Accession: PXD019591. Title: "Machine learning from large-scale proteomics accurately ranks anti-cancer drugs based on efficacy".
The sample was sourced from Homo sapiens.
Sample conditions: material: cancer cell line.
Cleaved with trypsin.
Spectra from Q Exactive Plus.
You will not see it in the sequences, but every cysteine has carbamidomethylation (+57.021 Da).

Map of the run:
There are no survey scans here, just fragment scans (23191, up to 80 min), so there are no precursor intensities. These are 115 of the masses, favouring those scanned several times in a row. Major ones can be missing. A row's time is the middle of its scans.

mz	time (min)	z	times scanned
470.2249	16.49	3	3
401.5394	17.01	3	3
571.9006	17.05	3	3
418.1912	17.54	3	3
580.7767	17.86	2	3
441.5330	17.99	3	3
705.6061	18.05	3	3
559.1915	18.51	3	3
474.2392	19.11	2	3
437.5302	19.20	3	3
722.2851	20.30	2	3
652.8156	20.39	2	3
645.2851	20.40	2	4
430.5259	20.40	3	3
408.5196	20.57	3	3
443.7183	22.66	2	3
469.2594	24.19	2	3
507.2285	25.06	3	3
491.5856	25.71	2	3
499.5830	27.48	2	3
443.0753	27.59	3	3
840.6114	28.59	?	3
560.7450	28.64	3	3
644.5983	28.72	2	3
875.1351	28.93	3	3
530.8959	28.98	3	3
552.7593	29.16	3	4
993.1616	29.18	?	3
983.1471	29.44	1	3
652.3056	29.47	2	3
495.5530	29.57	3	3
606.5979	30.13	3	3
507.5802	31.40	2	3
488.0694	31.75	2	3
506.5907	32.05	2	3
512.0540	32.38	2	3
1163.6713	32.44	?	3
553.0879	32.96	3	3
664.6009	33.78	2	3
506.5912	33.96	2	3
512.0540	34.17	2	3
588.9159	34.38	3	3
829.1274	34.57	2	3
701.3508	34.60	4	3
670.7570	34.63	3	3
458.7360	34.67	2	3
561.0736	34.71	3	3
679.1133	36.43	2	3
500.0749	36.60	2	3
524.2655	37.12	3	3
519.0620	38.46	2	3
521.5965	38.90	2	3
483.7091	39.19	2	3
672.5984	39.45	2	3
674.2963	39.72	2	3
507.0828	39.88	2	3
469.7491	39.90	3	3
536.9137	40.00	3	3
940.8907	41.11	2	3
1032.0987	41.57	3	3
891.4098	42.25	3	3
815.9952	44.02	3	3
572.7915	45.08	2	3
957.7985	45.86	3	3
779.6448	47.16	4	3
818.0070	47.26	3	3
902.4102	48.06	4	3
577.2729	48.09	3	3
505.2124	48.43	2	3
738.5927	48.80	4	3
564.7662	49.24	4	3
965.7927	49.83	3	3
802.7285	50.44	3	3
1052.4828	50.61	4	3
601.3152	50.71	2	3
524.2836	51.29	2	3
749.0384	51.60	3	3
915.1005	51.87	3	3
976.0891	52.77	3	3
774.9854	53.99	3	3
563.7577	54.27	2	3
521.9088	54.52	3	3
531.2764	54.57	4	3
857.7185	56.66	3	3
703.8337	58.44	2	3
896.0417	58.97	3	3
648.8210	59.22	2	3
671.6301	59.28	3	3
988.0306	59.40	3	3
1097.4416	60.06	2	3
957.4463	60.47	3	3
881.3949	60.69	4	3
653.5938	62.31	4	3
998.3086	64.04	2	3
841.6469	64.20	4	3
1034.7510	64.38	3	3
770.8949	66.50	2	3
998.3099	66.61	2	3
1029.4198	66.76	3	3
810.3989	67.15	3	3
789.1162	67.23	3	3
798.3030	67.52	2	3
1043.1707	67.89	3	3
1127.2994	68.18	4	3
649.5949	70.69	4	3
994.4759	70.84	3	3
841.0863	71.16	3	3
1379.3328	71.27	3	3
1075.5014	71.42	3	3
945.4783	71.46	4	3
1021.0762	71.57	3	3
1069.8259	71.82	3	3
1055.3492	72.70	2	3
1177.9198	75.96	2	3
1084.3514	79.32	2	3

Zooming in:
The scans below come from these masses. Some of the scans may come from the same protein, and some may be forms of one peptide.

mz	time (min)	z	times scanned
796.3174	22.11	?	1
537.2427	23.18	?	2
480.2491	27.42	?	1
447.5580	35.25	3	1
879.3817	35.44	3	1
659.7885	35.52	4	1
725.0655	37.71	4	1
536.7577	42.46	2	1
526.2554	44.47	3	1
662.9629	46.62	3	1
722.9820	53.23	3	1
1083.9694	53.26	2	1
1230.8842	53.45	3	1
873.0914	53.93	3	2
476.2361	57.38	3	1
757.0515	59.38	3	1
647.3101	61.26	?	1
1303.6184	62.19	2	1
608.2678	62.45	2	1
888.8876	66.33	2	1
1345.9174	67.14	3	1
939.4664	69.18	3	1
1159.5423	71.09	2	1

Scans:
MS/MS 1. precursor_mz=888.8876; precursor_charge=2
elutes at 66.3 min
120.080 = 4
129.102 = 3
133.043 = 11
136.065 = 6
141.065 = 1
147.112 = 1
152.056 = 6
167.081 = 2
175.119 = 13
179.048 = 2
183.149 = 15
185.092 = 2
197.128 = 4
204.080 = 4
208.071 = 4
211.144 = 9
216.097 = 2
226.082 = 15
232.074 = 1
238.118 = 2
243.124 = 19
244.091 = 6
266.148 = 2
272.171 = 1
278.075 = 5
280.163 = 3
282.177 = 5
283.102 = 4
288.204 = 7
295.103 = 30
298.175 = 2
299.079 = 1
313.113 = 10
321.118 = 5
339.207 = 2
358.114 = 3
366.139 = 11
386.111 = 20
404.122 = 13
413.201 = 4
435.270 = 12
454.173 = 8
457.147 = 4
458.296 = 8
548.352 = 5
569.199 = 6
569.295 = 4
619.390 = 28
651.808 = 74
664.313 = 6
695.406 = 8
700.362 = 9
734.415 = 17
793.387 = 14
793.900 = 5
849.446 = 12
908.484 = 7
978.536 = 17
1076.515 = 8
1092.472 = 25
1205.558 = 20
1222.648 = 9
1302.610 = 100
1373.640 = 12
Top hit: ENCAPLY(ph)DDALFLR
Confidence: 0.99
Protein: Tyrosine-protein phosphatase non-receptor type 18 (PTPN18, Q99952)
Marked peaks: 120.08 (immonium F), 133.04 (immonium C(cam)), 175.12 (y1), 183.15 (internal PL-CO), 204.08 (internal CA-CO), 211.14 (internal PL), 216.10 (a2), 226.08 (b2-H2O), 232.07 (internal CA), 244.09 (b2), 288.20 (y2), 386.11 (b3-H2O), 404.12 (b3), 435.27 (y3), 454.17 (internal PLY(ph)), 457.15 (b4-H2O), 548.35 (y4), 569.20 (internal PLY(ph)D), 619.39 (y5), 651.81 (y10^2), 734.42 (y6), 849.45 (y7), 1092.47 (y8), 1205.56 (y9), 1302.61 (y10), 1373.64 (y11)

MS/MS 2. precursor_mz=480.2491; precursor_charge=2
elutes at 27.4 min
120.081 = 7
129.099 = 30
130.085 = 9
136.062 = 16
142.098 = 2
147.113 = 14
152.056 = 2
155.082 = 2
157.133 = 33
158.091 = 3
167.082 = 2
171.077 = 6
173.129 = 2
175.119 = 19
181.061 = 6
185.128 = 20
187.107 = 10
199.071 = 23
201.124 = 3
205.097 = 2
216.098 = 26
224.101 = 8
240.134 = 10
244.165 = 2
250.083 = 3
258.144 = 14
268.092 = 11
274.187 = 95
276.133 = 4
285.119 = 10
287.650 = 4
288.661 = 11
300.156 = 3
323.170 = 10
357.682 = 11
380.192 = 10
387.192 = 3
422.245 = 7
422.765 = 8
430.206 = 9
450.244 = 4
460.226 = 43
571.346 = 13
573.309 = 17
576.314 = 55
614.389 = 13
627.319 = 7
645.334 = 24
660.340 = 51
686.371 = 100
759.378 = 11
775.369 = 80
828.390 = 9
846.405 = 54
Top hit: IADSIGNNR
Confidence: 0.99
Protein: Protein NEDD1 (NEDD1, Q8NHV4)
Marked peaks: 157.13 (a2), 158.09 (y1-NH3), 175.12 (y1), 185.13 (b2), 240.13 (internal SIG-H2O), 258.14 (internal SIG), 300.16 (b3), 387.19 (b4), 460.23 (y4), 573.31 (y5), 660.34 (y6), 775.37 (y7), 828.39 (y8-H2O), 846.41 (y8)

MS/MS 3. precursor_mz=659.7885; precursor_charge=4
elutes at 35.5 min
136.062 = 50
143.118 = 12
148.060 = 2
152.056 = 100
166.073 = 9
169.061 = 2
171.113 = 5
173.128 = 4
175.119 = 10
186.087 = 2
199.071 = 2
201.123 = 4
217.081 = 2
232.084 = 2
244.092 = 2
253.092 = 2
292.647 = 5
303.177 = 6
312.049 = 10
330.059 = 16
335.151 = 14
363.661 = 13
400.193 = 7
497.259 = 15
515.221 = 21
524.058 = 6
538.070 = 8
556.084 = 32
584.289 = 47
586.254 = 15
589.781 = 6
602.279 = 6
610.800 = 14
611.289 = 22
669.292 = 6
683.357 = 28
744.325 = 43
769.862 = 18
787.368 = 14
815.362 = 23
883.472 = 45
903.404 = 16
Top hit: RQDDATGAGQDS(ph)ENEVSLVSGHQR
Confidence: 0.98
Protein: Ankyrin-1 (ANK1, P16157)
Marked peaks: 173.13 (internal SL-CO), 175.12 (y1), 186.09 (internal GQ), 201.12 (internal SL), 244.09 (internal QD), 292.65 (y5^2), 303.18 (y2), 335.15 (b6-H2O^2), 363.66 (b7-H2O^2), 400.19 (b3), 497.26 (y4), 515.22 (b4), 584.29 (y5), 586.25 (b5), 669.29 (b6-H2O), 683.36 (y6), 744.33 (b7), 769.86 (y14-H3PO4^2), 787.37 (a8), 815.36 (b8), 883.47 (y8)

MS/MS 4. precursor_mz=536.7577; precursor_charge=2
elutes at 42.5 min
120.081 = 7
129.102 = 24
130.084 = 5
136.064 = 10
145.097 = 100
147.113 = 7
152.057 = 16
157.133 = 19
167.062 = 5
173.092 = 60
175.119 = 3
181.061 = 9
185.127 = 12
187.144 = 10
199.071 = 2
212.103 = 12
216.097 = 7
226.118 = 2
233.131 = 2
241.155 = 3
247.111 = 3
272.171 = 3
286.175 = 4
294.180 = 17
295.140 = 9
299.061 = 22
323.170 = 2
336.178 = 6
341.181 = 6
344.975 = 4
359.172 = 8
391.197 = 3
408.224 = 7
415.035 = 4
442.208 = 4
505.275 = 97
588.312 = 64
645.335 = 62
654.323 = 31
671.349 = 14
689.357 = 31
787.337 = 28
Top hit: TAITT(ph)PNFK
Confidence: 0.90
Lower-ranked matches: TAIT(ph)TPNFK - 0.10
The site of the modification is ambiguous.
Protein: Nucleolar and spindle-associated protein 1 (NUSAP1, Q9BXS6)
Marked peaks for the leading candidate: 120.08 (immonium F), 129.10 (y1-H2O), 130.08 (y1-NH3), 145.10 (a2), 147.11 (y1), 157.13 (internal AI-CO), 173.09 (b2), 185.13 (internal AI), 212.10 (internal PN), 286.18 (b3), 294.18 (y2), 359.17 (internal PNF), 391.20 (y3-NH3), 408.22 (y3), 505.28 (y4), 588.31 (y5-H3PO4), 689.36 (y6-H3PO4), 787.34 (y6)

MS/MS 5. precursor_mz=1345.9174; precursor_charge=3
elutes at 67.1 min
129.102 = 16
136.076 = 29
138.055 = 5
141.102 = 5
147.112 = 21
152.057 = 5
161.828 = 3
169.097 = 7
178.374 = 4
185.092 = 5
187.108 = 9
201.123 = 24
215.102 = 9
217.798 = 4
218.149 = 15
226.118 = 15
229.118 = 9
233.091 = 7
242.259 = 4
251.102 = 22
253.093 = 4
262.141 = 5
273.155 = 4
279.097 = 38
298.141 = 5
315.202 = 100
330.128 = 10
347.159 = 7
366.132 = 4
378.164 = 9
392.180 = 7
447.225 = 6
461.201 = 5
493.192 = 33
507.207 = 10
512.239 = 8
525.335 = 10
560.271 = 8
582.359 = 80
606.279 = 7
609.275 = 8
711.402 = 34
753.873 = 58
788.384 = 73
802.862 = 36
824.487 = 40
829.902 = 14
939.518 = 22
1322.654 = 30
Top hit: YDVDLSLTTQDTEHDMVIS(ph)TSPSGGS(ph)EADIEGPLPAK
Confidence: 0.20
Lower-ranked matches: YDVDLS(ph)LTTQDTEHDMVISTSPSGGS(ph)EADIEGPLPAK - 0.20; YDVDLSLTTQDTEHDMVISTS(ph)PSGGS(ph)EADIEGPLPAK - 0.15; YDVDLSLTT(ph)QDTEHDMVISTSPSGGS(ph)EADIEGPLPAK - 0.10
The site of the modification is ambiguous.
Protein: Protein SON (SON, P18583), if the peptide is right
Marked peaks for the leading candidate: 129.10 (y1-H2O), 136.08 (immonium Y), 141.10 (internal PA-CO), 147.11 (y1), 169.10 (internal PA), 185.09 (internal SP), 187.11 (internal DV-CO), 201.12 (y2-NH3), 215.10 (internal DV), 218.15 (y2), 229.12 (internal DL), 251.10 (a2), 253.09 (internal HD), 279.10 (b2), 315.20 (y3), 330.13 (internal DVD), 378.16 (b3), 493.19 (b4), 525.34 (y5), 582.36 (y6), 606.28 (b5), 711.40 (y7), 753.87 (y16-H3PO4^2), 788.38 (b7-H2O), 802.86 (y16^2), 824.49 (y8), 939.52 (y9), 1322.65 (y14-H3PO4)

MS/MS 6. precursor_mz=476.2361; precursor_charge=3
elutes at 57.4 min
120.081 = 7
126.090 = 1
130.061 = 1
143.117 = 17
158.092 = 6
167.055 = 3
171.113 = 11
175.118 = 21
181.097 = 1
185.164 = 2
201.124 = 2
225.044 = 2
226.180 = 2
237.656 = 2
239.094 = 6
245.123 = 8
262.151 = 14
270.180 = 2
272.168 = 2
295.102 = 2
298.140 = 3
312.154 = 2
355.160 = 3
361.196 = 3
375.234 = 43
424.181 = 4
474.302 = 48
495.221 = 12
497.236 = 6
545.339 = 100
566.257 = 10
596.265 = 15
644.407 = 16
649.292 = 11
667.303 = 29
Top hit: TSS(ph)LDGAAVAVLSR
Confidence: 0.35
Lower-ranked matches: TS(ph)SLDGAAVAVLSR - 0.35; T(ph)SSLDGAAVAVLSR - 0.20
The site of the modification is ambiguous.
Protein: Isoform 2 of Rho GTPase-activating protein 22 (ARHGAP22, Q7Z5H3-2) (or a close relative)
Marked peaks for the leading candidate: 143.12 (internal AV-CO), 158.09 (y1-NH3), 171.11 (internal AV), 175.12 (y1), 201.12 (internal LS), 237.66 (y4^2), 245.12 (y2-NH3), 262.15 (y2), 270.18 (internal VAV), 375.23 (y3), 474.30 (y4), 545.34 (y5), 644.41 (y6)

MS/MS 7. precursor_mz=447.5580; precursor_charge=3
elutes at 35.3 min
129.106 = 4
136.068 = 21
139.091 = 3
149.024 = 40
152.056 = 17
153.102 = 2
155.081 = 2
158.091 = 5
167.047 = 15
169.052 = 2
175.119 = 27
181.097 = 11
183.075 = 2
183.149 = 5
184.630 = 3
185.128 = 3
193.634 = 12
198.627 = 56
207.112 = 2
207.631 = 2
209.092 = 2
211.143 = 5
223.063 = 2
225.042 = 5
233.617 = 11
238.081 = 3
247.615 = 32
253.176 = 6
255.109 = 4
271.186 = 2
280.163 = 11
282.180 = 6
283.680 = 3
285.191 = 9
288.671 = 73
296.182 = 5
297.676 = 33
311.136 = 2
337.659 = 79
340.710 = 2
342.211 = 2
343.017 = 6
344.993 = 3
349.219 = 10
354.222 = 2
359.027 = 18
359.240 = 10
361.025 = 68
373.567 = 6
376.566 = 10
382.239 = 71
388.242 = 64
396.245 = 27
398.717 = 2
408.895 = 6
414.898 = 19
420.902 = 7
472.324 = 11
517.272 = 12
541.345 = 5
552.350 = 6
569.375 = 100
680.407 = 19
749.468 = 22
Top hit: RRT(ph)PT(ph)PLALR
Confidence: 0.99
Protein: Ankyrin-1 (ANK1, P16157)
Marked peaks: 158.09 (y1-NH3), 175.12 (y1), 198.63 (b3-H3PO4^2), 247.62 (b3^2), 282.18 (internal PLA), 285.19 (y5^2), 296.18 (b2-NH3), 337.66 (b5-H3PO4^2), 342.21 (y3-NH3), 359.24 (y3), 396.25 (b3-H3PO4), 414.90 (precursor-H3PO4^3), 472.32 (y4), 552.35 (y5-NH3), 569.38 (y5), 749.47 (y7-H3PO4)

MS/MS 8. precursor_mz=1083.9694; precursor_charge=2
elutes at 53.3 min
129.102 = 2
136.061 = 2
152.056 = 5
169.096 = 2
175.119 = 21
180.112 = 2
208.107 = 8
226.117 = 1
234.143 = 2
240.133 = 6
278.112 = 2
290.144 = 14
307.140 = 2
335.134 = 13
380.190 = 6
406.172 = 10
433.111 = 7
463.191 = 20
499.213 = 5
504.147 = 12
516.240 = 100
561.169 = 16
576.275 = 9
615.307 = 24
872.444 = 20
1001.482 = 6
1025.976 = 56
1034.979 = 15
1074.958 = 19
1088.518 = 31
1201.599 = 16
Top hit: QPS(ph)GAGLCDISEGTVVPEDR
Confidence: 0.90
Protein: Syntaxin-binding protein 5 (STXBP5, Q5T5C0)
Marked peaks: 175.12 (y1), 208.11 (b2-H2O), 226.12 (b2), 290.14 (y2), 433.11 (b4-NH3), 499.21 (y4-NH3), 504.15 (b5-NH3), 516.24 (y4), 561.17 (b6-NH3), 615.31 (y5), 872.44 (y8), 1001.48 (y9), 1034.98 (precursor-H3PO4^2), 1074.96 (precursor-H2O^2), 1088.52 (y10), 1201.60 (y11)

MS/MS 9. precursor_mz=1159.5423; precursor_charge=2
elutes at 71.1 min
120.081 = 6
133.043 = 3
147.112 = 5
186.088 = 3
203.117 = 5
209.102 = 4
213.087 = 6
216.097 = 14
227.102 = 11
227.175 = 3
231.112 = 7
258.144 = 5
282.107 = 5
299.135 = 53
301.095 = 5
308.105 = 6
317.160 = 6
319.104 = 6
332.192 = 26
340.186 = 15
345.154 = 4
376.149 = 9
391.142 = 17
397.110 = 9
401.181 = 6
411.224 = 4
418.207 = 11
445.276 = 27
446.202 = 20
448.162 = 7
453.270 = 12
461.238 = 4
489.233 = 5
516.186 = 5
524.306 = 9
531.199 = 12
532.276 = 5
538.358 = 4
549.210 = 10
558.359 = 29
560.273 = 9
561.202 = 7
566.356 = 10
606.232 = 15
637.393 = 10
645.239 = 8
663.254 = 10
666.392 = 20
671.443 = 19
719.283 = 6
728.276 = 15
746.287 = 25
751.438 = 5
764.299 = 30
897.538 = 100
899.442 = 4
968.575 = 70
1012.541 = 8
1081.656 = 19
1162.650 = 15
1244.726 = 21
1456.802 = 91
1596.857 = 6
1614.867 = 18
Top hit: TNT(ph)FCGTPDYIAPEILLGQK
Confidence: 0.95
Protein: Protein kinase C theta type (PRKCQ, Q04759)
Marked peaks: 120.08 (immonium F), 133.04 (immonium C(cam)), 147.11 (y1), 186.09 (internal GQ), 213.09 (internal PD), 216.10 (b2), 227.10 (internal PE), 227.18 (internal IL), 258.14 (y2-NH3), 299.14 (b3-H3PO4), 301.10 (internal CGT-H2O), 308.11 (internal FC), 319.10 (internal CGT), 332.19 (y3), 340.19 (internal PEI), 376.15 (internal PDY), 397.11 (b3), 411.22 (internal IAPE), 445.28 (y4), 446.20 (b4-H3PO4), 453.27 (internal PEIL), 489.23 (internal PDYI), 558.36 (y5), 560.27 (internal PDYIA), 566.36 (internal PEILL), 606.23 (b5-H3PO4), 663.25 (b6-H3PO4), 671.44 (y6), 764.30 (b7-H3PO4), 897.54 (y8), 968.58 (y9), 1081.66 (y10), 1244.73 (y11), 1456.80 (y13), 1596.86 (y15-H2O), 1614.87 (y15)

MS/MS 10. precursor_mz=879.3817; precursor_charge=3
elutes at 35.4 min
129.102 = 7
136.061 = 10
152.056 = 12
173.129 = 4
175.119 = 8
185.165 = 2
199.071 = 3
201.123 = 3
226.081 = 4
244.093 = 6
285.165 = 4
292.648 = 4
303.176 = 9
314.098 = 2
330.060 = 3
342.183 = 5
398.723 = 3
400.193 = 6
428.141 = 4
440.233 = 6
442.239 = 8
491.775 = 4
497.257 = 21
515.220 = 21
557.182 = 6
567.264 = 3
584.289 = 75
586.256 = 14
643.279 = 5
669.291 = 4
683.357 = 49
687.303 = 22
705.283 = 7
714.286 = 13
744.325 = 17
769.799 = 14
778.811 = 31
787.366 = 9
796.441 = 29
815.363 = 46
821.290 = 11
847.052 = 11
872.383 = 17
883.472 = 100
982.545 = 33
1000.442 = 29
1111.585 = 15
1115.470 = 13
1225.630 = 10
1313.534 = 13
Same neutral mass as scan 3, at another charge and at about the same time. Shared peaks include scan 3's b8, y1, y2, y4, y5, y5^2, y6 and y8.
Top hit: RQDDATGAGQDS(ph)ENEVSLVSGHQR
Confidence: 0.99
Protein: Ankyrin-1 (ANK1, P16157)
Marked peaks: 173.13 (internal SL-CO), 175.12 (y1), 201.12 (internal SL), 244.09 (internal QD), 285.17 (b2), 292.65 (y5^2), 303.18 (y2), 342.18 (y6^2), 398.72 (y7^2), 400.19 (b3), 440.23 (y3), 442.24 (y8^2), 491.78 (y9^2), 497.26 (y4), 515.22 (b4), 567.26 (y5-NH3), 584.29 (y5), 586.26 (b5), 669.29 (b6-H2O), 683.36 (y6), 687.30 (b6), 714.29 (b14-H3PO4^2), 744.33 (b7), 778.81 (b15-H3PO4^2), 787.37 (a8), 796.44 (y7), 815.36 (b8), 872.38 (b9), 883.47 (y8), 982.55 (y9), 1000.44 (b10), 1111.59 (y10), 1115.47 (b11), 1225.63 (y11), 1313.53 (b13-H3PO4)

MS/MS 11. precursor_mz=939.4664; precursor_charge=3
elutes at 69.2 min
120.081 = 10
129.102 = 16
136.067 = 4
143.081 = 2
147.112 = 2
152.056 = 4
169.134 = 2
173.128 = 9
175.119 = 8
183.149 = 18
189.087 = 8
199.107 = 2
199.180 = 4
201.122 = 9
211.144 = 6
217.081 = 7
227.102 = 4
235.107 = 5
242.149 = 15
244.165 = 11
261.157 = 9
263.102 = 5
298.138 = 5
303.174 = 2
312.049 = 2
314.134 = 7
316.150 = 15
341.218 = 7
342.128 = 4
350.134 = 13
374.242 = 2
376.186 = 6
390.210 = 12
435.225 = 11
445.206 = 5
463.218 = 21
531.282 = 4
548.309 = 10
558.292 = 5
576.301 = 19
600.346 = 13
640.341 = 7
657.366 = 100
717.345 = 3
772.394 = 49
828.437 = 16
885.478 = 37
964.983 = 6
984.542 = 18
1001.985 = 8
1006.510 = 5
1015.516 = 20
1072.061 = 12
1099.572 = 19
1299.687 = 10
Top hit: LSDFLITGGGKGS(ph)GFSLDVIDGPISQR
Confidence: 0.80
Lower-ranked matches: LSDFLIT(ph)GGGKGSGFSLDVIDGPISQR - 0.10; LSDFLITGGGKGSGFS(ph)LDVIDGPISQR - 0.10
The site of the modification is ambiguous.
Protein: Signal-induced proliferation-associated 1-like protein 1 (SIPA1L1, O43166)
Marked peaks for the leading candidate: 120.08 (immonium F), 173.13 (a2), 175.12 (y1), 183.15 (internal PI-CO), 201.12 (b2), 211.14 (internal PI), 235.11 (internal FS), 261.16 (internal FL), 263.10 (internal DF), 298.14 (b3-H2O), 303.17 (y2), 316.15 (b3), 350.13 (internal SDF), 374.24 (internal FLI), 376.19 (internal DFL), 390.21 (y3), 435.23 (a4), 445.21 (b4-H2O), 463.22 (b4), 548.31 (a5), 558.29 (b5-H2O), 576.30 (b5), 600.35 (y5), 640.34 (y6-NH3), 657.37 (y6), 772.39 (y7), 885.48 (y8), 984.54 (y9), 1015.52 (y21-H3PO4^2), 1072.06 (y22-H3PO4^2), 1099.57 (y10), 1299.69 (y12)

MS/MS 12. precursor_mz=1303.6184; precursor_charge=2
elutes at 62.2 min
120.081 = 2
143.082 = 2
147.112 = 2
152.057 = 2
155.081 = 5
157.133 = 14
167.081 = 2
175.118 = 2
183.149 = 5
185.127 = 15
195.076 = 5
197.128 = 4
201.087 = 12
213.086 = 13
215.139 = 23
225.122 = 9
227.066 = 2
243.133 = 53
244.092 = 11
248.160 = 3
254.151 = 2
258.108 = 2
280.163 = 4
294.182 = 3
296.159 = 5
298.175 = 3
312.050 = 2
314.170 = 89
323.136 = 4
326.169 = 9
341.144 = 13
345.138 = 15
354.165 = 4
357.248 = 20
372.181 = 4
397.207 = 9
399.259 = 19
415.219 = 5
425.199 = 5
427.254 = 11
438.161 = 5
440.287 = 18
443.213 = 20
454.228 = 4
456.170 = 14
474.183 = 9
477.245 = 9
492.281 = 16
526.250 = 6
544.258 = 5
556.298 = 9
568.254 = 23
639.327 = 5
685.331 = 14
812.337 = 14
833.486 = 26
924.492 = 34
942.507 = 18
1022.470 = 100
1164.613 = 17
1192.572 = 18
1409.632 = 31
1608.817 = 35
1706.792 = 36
Top hit: LEAIETQDPSLGCGLPLNCT(ph)PIK
Confidence: 0.99
Protein: Histone chaperone ASF1B (ASF1B, Q9NVP2)
Marked peaks: 147.11 (y1), 157.13 (internal AI-CO), 185.13 (internal AI), 201.09 (internal EA), 213.09 (internal DP), 215.14 (a2), 225.12 (b2-H2O), 243.13 (b2), 244.09 (internal QD), 280.16 (internal PSL-H2O), 296.16 (b3-H2O), 298.18 (internal PSL), 314.17 (b3), 341.14 (internal QDP), 345.14 (internal TQD), 357.25 (y3), 399.26 (a4), 415.22 (internal AIET), 427.25 (b4), 440.29 (y4-H3PO4), 443.21 (internal EAIE), 474.18 (internal ETQD), 556.30 (b5), 639.33 (b6-H2O), 812.34 (y6), 924.49 (y8-H3PO4), 1022.47 (y8), 1192.57 (y10), 1409.63 (y12), 1608.82 (y15-H3PO4), 1706.79 (y15)

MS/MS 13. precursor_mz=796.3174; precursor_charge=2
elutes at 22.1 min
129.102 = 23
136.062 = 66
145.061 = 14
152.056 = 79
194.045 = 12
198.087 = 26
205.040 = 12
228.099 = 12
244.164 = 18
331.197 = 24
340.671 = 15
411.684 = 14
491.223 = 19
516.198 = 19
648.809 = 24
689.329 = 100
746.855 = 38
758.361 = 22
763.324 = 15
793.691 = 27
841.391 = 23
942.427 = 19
Top hit: GSASSGSTTS(ph)PTCSPK
Confidence: 0.70
Lower-ranked matches: GSASSGS(ph)TTSPTCSPK - 0.05
The site of the modification is ambiguous.
Protein: Sterile alpha motif domain-containing protein 14 (SAMD14, Q8IZD0), if the peptide is right
Marked peaks for the leading candidate: 129.10 (y1-H2O), 145.06 (b2), 198.09 (b3-H2O), 244.16 (y2), 331.20 (y3), 491.22 (y4), 516.20 (b7-H2O), 689.33 (y6), 758.36 (y7-H3PO4)

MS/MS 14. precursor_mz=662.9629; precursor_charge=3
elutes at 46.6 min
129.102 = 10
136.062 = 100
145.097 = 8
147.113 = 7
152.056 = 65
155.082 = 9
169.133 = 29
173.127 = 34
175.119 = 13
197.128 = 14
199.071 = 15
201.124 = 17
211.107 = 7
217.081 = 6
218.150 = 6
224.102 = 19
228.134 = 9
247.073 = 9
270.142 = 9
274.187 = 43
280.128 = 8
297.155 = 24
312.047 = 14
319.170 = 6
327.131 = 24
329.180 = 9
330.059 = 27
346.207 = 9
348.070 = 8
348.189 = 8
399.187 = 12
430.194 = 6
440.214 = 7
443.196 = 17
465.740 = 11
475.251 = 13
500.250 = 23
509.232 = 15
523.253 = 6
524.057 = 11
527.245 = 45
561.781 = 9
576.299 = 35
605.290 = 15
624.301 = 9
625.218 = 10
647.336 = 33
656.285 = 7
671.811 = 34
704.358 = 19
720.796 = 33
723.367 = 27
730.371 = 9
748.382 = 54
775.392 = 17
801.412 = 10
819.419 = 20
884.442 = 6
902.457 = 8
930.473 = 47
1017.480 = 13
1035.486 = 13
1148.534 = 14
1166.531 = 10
Top hit: SLS(ph)EQPVMDTATATEQAK
Confidence: 0.85
Lower-ranked matches: S(ph)LSEQPVMDTATATEQAK - 0.15
The site of the modification is ambiguous.
Protein: Negative elongation factor E (NELFE, P18615)
Marked peaks for the leading candidate: 129.10 (y1-H2O), 147.11 (y1), 173.13 (a2), 201.12 (b2), 218.15 (y2), 270.14 (b3-H3PO4), 329.18 (y3-NH3), 346.21 (y3), 399.19 (b4-H3PO4), 430.19 (internal ATEQ), 443.20 (internal PVMD), 475.25 (y4), 527.25 (b5-H3PO4), 576.30 (y5), 624.30 (b6-H3PO4), 625.22 (b5), 647.34 (y6), 723.37 (b7-H3PO4), 730.37 (y7-H2O), 748.38 (y7), 801.41 (y8-H2O), 819.42 (y8), 902.46 (y9-H2O), 1017.48 (y10-H2O), 1035.49 (y10), 1148.53 (y11-H2O), 1166.53 (y11)

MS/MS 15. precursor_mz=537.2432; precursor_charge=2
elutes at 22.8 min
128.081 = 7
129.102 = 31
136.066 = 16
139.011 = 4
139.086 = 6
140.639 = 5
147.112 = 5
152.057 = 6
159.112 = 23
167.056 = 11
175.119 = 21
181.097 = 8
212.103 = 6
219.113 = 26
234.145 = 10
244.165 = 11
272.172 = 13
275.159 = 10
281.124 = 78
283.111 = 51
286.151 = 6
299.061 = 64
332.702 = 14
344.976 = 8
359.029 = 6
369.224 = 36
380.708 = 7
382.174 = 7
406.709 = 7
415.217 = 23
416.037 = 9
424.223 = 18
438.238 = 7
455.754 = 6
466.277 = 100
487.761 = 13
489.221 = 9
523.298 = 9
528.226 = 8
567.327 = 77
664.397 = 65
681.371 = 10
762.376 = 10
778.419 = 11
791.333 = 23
Top hit: AGS(ph)PNTPPPR
Confidence: 0.99
Protein: S-adenosylmethionine sensor upstream of mTORC1 (SAMTOR, Q1RMZ1)
Marked peaks: 175.12 (y1), 272.17 (y2), 275.16 (y5-H2O^2), 369.22 (y3), 380.71 (y7-H2O^2), 424.22 (y8-H3PO4^2), 466.28 (y4), 567.33 (y5), 681.37 (y6), 778.42 (y7)

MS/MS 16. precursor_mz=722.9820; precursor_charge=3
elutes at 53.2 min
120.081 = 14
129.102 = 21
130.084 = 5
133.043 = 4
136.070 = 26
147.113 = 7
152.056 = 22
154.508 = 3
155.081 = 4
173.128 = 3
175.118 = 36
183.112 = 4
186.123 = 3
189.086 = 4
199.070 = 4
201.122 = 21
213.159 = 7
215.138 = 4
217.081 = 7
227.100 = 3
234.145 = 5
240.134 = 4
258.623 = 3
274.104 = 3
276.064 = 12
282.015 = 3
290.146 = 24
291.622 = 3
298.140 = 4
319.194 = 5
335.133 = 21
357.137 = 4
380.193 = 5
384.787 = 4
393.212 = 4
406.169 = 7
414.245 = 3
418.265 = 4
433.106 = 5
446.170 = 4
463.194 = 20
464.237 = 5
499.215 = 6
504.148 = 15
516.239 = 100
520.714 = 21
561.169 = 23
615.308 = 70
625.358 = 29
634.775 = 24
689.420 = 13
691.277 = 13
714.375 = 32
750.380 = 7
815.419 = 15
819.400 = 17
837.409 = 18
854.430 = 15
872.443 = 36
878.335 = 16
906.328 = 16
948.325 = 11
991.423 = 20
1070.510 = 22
The same neutral mass as scan 8, at another charge and at about the same time. Shared peaks include scan 8's y1, y2, y4, y5 and y8.
Top hit: QPS(ph)GAGLCDISEGTVVPEDR
Confidence: 0.90
Protein: Syntaxin-binding protein 5 (STXBP5, Q5T5C0)
Marked peaks: 133.04 (immonium C(cam)), 173.13 (internal IS-CO), 175.12 (y1), 183.11 (internal IS-H2O), 189.09 (internal SE-CO), 199.07 (internal SE-H2O), 201.12 (internal IS), 217.08 (internal SE), 227.10 (internal PE), 258.62 (y4^2), 274.10 (internal SEG), 276.06 (internal CD), 290.15 (y2), 433.11 (b4-NH3), 446.17 (internal GLCD), 499.22 (y4-NH3), 504.15 (b5-NH3), 516.24 (y4), 561.17 (b6-NH3), 615.31 (y5), 691.28 (b7), 714.38 (y6), 815.42 (y7), 854.43 (y8-H2O), 872.44 (y8), 948.33 (b9-H2O), 1070.51 (y10-H2O)

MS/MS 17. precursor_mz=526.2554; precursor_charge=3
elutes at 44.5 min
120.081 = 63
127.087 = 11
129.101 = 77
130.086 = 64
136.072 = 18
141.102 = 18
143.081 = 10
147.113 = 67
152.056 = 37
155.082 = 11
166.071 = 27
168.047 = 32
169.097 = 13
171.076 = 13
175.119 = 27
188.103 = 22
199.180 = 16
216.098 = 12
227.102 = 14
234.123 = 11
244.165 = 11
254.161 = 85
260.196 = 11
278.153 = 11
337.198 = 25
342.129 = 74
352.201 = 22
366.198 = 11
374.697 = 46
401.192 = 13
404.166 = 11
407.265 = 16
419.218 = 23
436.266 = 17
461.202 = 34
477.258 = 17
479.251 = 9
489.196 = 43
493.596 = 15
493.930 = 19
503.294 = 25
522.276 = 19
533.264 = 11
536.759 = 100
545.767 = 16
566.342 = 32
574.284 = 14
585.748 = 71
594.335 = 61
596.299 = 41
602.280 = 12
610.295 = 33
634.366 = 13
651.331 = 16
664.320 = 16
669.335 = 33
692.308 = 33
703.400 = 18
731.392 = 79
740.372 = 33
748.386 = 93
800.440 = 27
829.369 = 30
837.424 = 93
Top hit: RPT(ph)SGLHPEDFIK
Confidence: 0.50
Lower-ranked matches: RPTS(ph)GLHPEDFIK - 0.45
The site of the modification is ambiguous.
Protein: Breast cancer type 1 susceptibility protein (BRCA1, P38398)
Marked peaks for the leading candidate: 120.08 (immonium F), 129.10 (y1-H2O), 130.09 (y1-NH3), 147.11 (y1), 227.10 (internal PE), 254.16 (b2), 260.20 (y2), 337.20 (b3-H3PO4), 342.13 (internal PED), 366.20 (b7-H3PO4^2), 374.70 (y6^2), 407.27 (y3), 479.25 (b9-H3PO4^2), 489.20 (internal PEDF), 493.60 (precursor-H3PO4^3), 493.93 (precursor-H3PO4^3 iso1), 536.76 (b10-H3PO4^2), 585.75 (b10^2), 594.34 (b6-H3PO4), 602.28 (internal PEDFI), 610.30 (b11-H3PO4^2), 651.33 (y5), 664.32 (a6), 692.31 (b6), 731.39 (b7-H3PO4), 748.39 (y6), 829.37 (b7)

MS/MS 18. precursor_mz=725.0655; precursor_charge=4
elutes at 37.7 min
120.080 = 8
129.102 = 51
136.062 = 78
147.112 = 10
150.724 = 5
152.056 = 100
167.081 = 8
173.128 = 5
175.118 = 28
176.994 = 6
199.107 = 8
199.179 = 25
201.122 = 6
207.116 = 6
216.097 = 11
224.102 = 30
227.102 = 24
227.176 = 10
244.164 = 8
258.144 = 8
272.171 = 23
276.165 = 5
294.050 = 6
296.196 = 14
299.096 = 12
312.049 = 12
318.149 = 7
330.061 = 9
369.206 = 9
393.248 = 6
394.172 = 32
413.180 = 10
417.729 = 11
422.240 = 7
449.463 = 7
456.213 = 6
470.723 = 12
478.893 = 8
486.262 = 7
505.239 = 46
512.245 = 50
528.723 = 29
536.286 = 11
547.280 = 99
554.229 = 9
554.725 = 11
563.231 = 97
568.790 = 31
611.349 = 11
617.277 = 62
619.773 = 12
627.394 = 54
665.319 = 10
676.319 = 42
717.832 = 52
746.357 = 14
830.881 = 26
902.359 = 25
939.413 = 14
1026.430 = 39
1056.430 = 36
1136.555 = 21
Top hit: KNSVHEQEAINS(ph)DPELSNCENFQK
Confidence: 0.98
Protein: Spindle and kinetochore-associated protein 3 (SKA3, Q8IX90)
Marked peaks: 120.08 (immonium F), 129.10 (y1-H2O), 147.11 (y1), 258.14 (y2-NH3), 318.15 (b8^3), 413.18 (y6^2), 422.24 (y3), 512.25 (b9^2), 536.29 (y4), 568.79 (b10^2), 665.32 (y5), 717.83 (b13-H3PO4^2), 830.88 (b15-H3PO4^2), 939.41 (y7), 1026.43 (y8), 1136.56 (b10)

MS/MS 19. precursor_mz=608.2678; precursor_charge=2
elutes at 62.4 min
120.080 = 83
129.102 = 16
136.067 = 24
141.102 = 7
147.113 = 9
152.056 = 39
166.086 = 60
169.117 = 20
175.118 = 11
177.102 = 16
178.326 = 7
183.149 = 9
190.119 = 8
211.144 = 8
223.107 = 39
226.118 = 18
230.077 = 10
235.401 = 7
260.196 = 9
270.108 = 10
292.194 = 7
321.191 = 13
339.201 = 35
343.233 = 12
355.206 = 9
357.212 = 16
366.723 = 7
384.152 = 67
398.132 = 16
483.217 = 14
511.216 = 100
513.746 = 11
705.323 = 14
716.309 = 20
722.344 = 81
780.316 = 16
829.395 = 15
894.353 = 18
Top hit: no peptide assigned

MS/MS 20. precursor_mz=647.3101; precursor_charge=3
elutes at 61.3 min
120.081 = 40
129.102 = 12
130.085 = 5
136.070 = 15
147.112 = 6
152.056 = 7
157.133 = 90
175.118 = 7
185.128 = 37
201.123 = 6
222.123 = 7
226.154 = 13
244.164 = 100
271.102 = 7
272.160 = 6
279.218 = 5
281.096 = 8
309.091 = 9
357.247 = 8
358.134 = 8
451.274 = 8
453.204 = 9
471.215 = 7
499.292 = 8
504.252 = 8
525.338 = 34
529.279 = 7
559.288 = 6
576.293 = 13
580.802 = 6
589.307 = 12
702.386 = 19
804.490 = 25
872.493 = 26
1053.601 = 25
Top hit: ALSSGGSITS(ph)PPLS(ph)PALPK
Confidence: 0.55
Lower-ranked matches: ALSSGGSIT(ph)SPPLS(ph)PALPK - 0.15; ALSSGGS(ph)ITSPPLS(ph)PALPK - 0.10; ALSS(ph)GGSITSPPLS(ph)PALPK - 0.05
The site of the modification is ambiguous.
Protein: GRB10-interacting GYF protein 2 (GIGYF2, Q6Y7W6)
Marked peaks for the leading candidate: 129.10 (y1-H2O), 130.09 (y1-NH3), 147.11 (y1), 157.13 (a2), 185.13 (b2), 201.12 (internal LS), 226.15 (y2-H2O), 244.16 (y2), 272.16 (b3), 357.25 (y3), 451.27 (y9-H3PO4^2), 525.34 (y5), 804.49 (y8-H3PO4)

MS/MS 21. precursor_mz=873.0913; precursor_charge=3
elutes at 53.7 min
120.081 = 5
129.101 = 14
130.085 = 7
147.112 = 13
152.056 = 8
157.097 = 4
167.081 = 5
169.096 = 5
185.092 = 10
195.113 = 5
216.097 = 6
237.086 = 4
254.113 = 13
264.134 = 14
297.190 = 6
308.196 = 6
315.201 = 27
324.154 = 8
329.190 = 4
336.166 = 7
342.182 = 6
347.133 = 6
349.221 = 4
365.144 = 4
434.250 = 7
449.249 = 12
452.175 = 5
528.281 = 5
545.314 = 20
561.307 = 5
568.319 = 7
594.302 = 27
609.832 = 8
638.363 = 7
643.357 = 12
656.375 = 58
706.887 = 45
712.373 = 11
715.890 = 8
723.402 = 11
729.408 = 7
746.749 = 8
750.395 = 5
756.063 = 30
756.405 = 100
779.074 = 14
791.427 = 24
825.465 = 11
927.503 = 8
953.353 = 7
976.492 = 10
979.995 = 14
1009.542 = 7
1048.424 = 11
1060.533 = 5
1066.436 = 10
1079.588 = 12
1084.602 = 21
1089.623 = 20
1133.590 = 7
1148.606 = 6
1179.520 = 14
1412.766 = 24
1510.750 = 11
Top hit: SPS(ph)PPLPTHIPPEPPRT(ph)PPFPAK
Confidence: 0.60
Lower-ranked matches: S(ph)PSPPLPTHIPPEPPRT(ph)PPFPAK - 0.30
The site of the modification is ambiguous.
Protein: Phosphatase and actin regulator 4 (PHACTR4, Q8IZ21)
Marked peaks for the leading candidate: 120.08 (immonium F), 129.10 (y1-H2O), 130.09 (y1-NH3), 147.11 (y1), 157.10 (a2), 167.08 (b2-H2O), 169.10 (internal PA), 185.09 (b2), 195.11 (internal PP), 254.11 (b3-H3PO4), 297.19 (y3-H2O), 308.20 (internal PPL), 315.20 (y3), 324.15 (internal PPE), 336.17 (internal PTH), 342.18 (internal PPF), 449.25 (internal LPTH), 545.31 (y10-H3PO4^2), 561.31 (b6-H3PO4), 594.30 (y10^2), 609.83 (y11-H3PO4^2), 643.36 (internal PPLPTH), 656.38 (y6), 706.89 (y13-H3PO4^2), 756.06 (y20^3), 980.00 (y17^2), 1009.54 (b10-H3PO4), 1084.60 (y20-H3PO4^2), 1089.62 (y10-H3PO4), 1133.59 (y20^2), 1412.77 (y13-H3PO4), 1510.75 (y13)

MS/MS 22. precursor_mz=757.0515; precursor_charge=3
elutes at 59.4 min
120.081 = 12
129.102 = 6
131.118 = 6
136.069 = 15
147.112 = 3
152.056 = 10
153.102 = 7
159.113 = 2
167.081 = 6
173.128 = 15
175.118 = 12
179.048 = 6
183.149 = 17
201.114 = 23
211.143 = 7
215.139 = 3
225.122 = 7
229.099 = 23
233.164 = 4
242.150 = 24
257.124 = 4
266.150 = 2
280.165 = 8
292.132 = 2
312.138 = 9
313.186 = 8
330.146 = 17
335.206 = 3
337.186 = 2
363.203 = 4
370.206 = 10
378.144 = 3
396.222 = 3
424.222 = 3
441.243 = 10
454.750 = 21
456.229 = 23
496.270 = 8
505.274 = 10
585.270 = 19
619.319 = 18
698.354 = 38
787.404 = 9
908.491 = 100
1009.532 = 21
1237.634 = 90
Top hit: IQQALTS(ph)PLPMTPILEGSHR
Confidence: 0.80
Lower-ranked matches: IQQALT(ph)SPLPMTPILEGSHR - 0.15
The site of the modification is ambiguous.
Protein: Phosphatase and actin regulator 4 (PHACTR4, Q8IZ21)
Marked peaks for the leading candidate: 175.12 (y1), 183.15 (internal PL-CO), 211.14 (internal PL), 215.14 (internal LT), 225.12 (b2-NH3), 229.10 (internal PM), 242.15 (b2), 257.12 (internal QQ), 312.14 (internal PMT-H2O), 313.19 (internal QAL), 330.15 (internal PMT), 370.21 (b3), 378.14 (internal S(ph)PL), 424.22 (b4-NH3), 441.24 (b4), 454.75 (y8^2), 456.23 (y4), 496.27 (y9-H2O^2), 505.27 (y9^2), 585.27 (y5), 619.32 (y11^2), 698.35 (y6), 908.49 (y8), 1009.53 (y9), 1237.63 (y11)

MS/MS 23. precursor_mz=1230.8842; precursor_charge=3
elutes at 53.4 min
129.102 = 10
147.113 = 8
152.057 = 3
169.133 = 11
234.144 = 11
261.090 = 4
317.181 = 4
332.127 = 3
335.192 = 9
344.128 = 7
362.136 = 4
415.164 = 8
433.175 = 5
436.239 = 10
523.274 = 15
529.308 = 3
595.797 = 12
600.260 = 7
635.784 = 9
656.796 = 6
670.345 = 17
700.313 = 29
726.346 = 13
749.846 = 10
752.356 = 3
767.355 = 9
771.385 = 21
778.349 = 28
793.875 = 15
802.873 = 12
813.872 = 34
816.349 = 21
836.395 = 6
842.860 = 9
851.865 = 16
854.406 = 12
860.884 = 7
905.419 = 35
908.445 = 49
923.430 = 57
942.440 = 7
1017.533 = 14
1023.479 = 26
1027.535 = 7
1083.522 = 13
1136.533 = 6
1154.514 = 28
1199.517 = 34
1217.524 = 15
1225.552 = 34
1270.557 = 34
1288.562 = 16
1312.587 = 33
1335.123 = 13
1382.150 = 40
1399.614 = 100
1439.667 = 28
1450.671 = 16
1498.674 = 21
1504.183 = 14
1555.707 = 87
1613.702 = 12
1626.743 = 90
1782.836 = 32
Top hit: EAGSGPARQS(ph)PVAMETASTGVAGVSSAMDHTFSTTSK
Confidence: 0.90
Lower-ranked matches: EAGS(ph)GPARQSPVAMETASTGVAGVSSAMDHTFSTTSK - 0.05
The site of the modification is ambiguous.
Protein: Reticulon-1 (RTN1, Q16799)
Marked peaks for the leading candidate: 129.10 (y1-H2O), 147.11 (y1), 234.14 (y2), 261.09 (internal ME), 317.18 (y3-H2O), 332.13 (internal AME), 335.19 (y3), 344.13 (internal MET-H2O), 362.14 (internal MET), 433.18 (internal AMET), 436.24 (y4), 523.27 (y5), 595.80 (b13-H3PO4^2), 600.26 (b12-H2O^2), 635.78 (b13-H2O^2), 656.80 (y12^2), 670.35 (y6), 700.31 (y13^2), 726.35 (b8), 749.85 (y14^2), 771.39 (y7), 778.35 (y15^2), 813.87 (y16^2), 816.35 (b16-H2O^2), 836.40 (b9-H2O), 851.87 (b17-H2O^2), 854.41 (b9), 860.88 (b17^2), 908.45 (y8), 923.43 (b10-H3PO4), 942.44 (y19^2), 1023.48 (y9), 1136.53 (y23^2), 1154.51 (y10), 1199.52 (b12-H2O), 1217.52 (b12), 1225.55 (y11), 1270.56 (b13-H2O), 1288.56 (b13), 1312.59 (y12), 1399.61 (y13), 1450.67 (b15-H3PO4), 1498.67 (y14), 1555.71 (y15), 1626.74 (y16), 1782.84 (y18)

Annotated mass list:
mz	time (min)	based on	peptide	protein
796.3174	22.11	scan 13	GSASSGSTTS(ph)PTCSPK (uncertain)	SAMD14, if the peptide is right
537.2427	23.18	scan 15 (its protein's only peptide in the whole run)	AGS(ph)PNTPPPR	SAMTOR (rests on one peptide)
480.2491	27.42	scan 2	IADSIGNNR	NEDD1
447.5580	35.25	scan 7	RRT(ph)PT(ph)PLALR	ANK1
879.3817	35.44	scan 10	RQDDATGAGQDS(ph)ENEVSLVSGHQR	ANK1
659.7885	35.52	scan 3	RQDDATGAGQDS(ph)ENEVSLVSGHQR	ANK1
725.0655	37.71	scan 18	KNSVHEQEAINS(ph)DPELSNCENFQK	SKA3
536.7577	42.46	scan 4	TAITT(ph)PNFK (site uncertain)	NUSAP1
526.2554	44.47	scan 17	RPT(ph)SGLHPEDFIK (site uncertain)	BRCA1
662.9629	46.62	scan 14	SLS(ph)EQPVMDTATATEQAK (site uncertain)	NELFE
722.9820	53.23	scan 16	QPS(ph)GAGLCDISEGTVVPEDR	STXBP5
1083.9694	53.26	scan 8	QPS(ph)GAGLCDISEGTVVPEDR	STXBP5
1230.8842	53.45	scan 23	EAGSGPARQS(ph)PVAMETASTGVAGVSSAMDHTFSTTSK (site uncertain)	RTN1
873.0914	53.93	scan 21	SPS(ph)PPLPTHIPPEPPRT(ph)PPFPAK (site uncertain)	PHACTR4
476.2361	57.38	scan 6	TSS(ph)LDGAAVAVLSR (site uncertain)	ARHGAP22 (or a close relative)
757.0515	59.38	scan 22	IQQALTS(ph)PLPMTPILEGSHR (site uncertain)	PHACTR4
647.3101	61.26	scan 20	ALSSGGSITS(ph)PPLS(ph)PALPK (site uncertain)	GIGYF2
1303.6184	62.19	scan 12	LEAIETQDPSLGCGLPLNCT(ph)PIK	ASF1B
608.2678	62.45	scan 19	unknown	-
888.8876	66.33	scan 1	ENCAPLY(ph)DDALFLR	PTPN18
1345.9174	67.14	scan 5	YDVDLSLTTQDTEHDMVIS(ph)TSPSGGS(ph)EADIEGPLPAK (only a guess)	SON, if the peptide is right
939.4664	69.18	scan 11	LSDFLITGGGKGS(ph)GFSLDVIDGPISQR (site uncertain)	SIPA1L1
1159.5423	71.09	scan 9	TNT(ph)FCGTPDYIAPEILLGQK	PRKCQ

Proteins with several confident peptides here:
- Scans 3, 7 and 10: 2 peptides of Ankyrin-1 (ANK1, P16157). These scans cover residues 1376-1385 and 1655-1678 of its 1881 residues.
- Scans 21 and 22: 2 peptides of Phosphatase and actin regulator 4 (PHACTR4, Q8IZ21). These scans cover residues 342-364 and 421-440 of its 702 residues.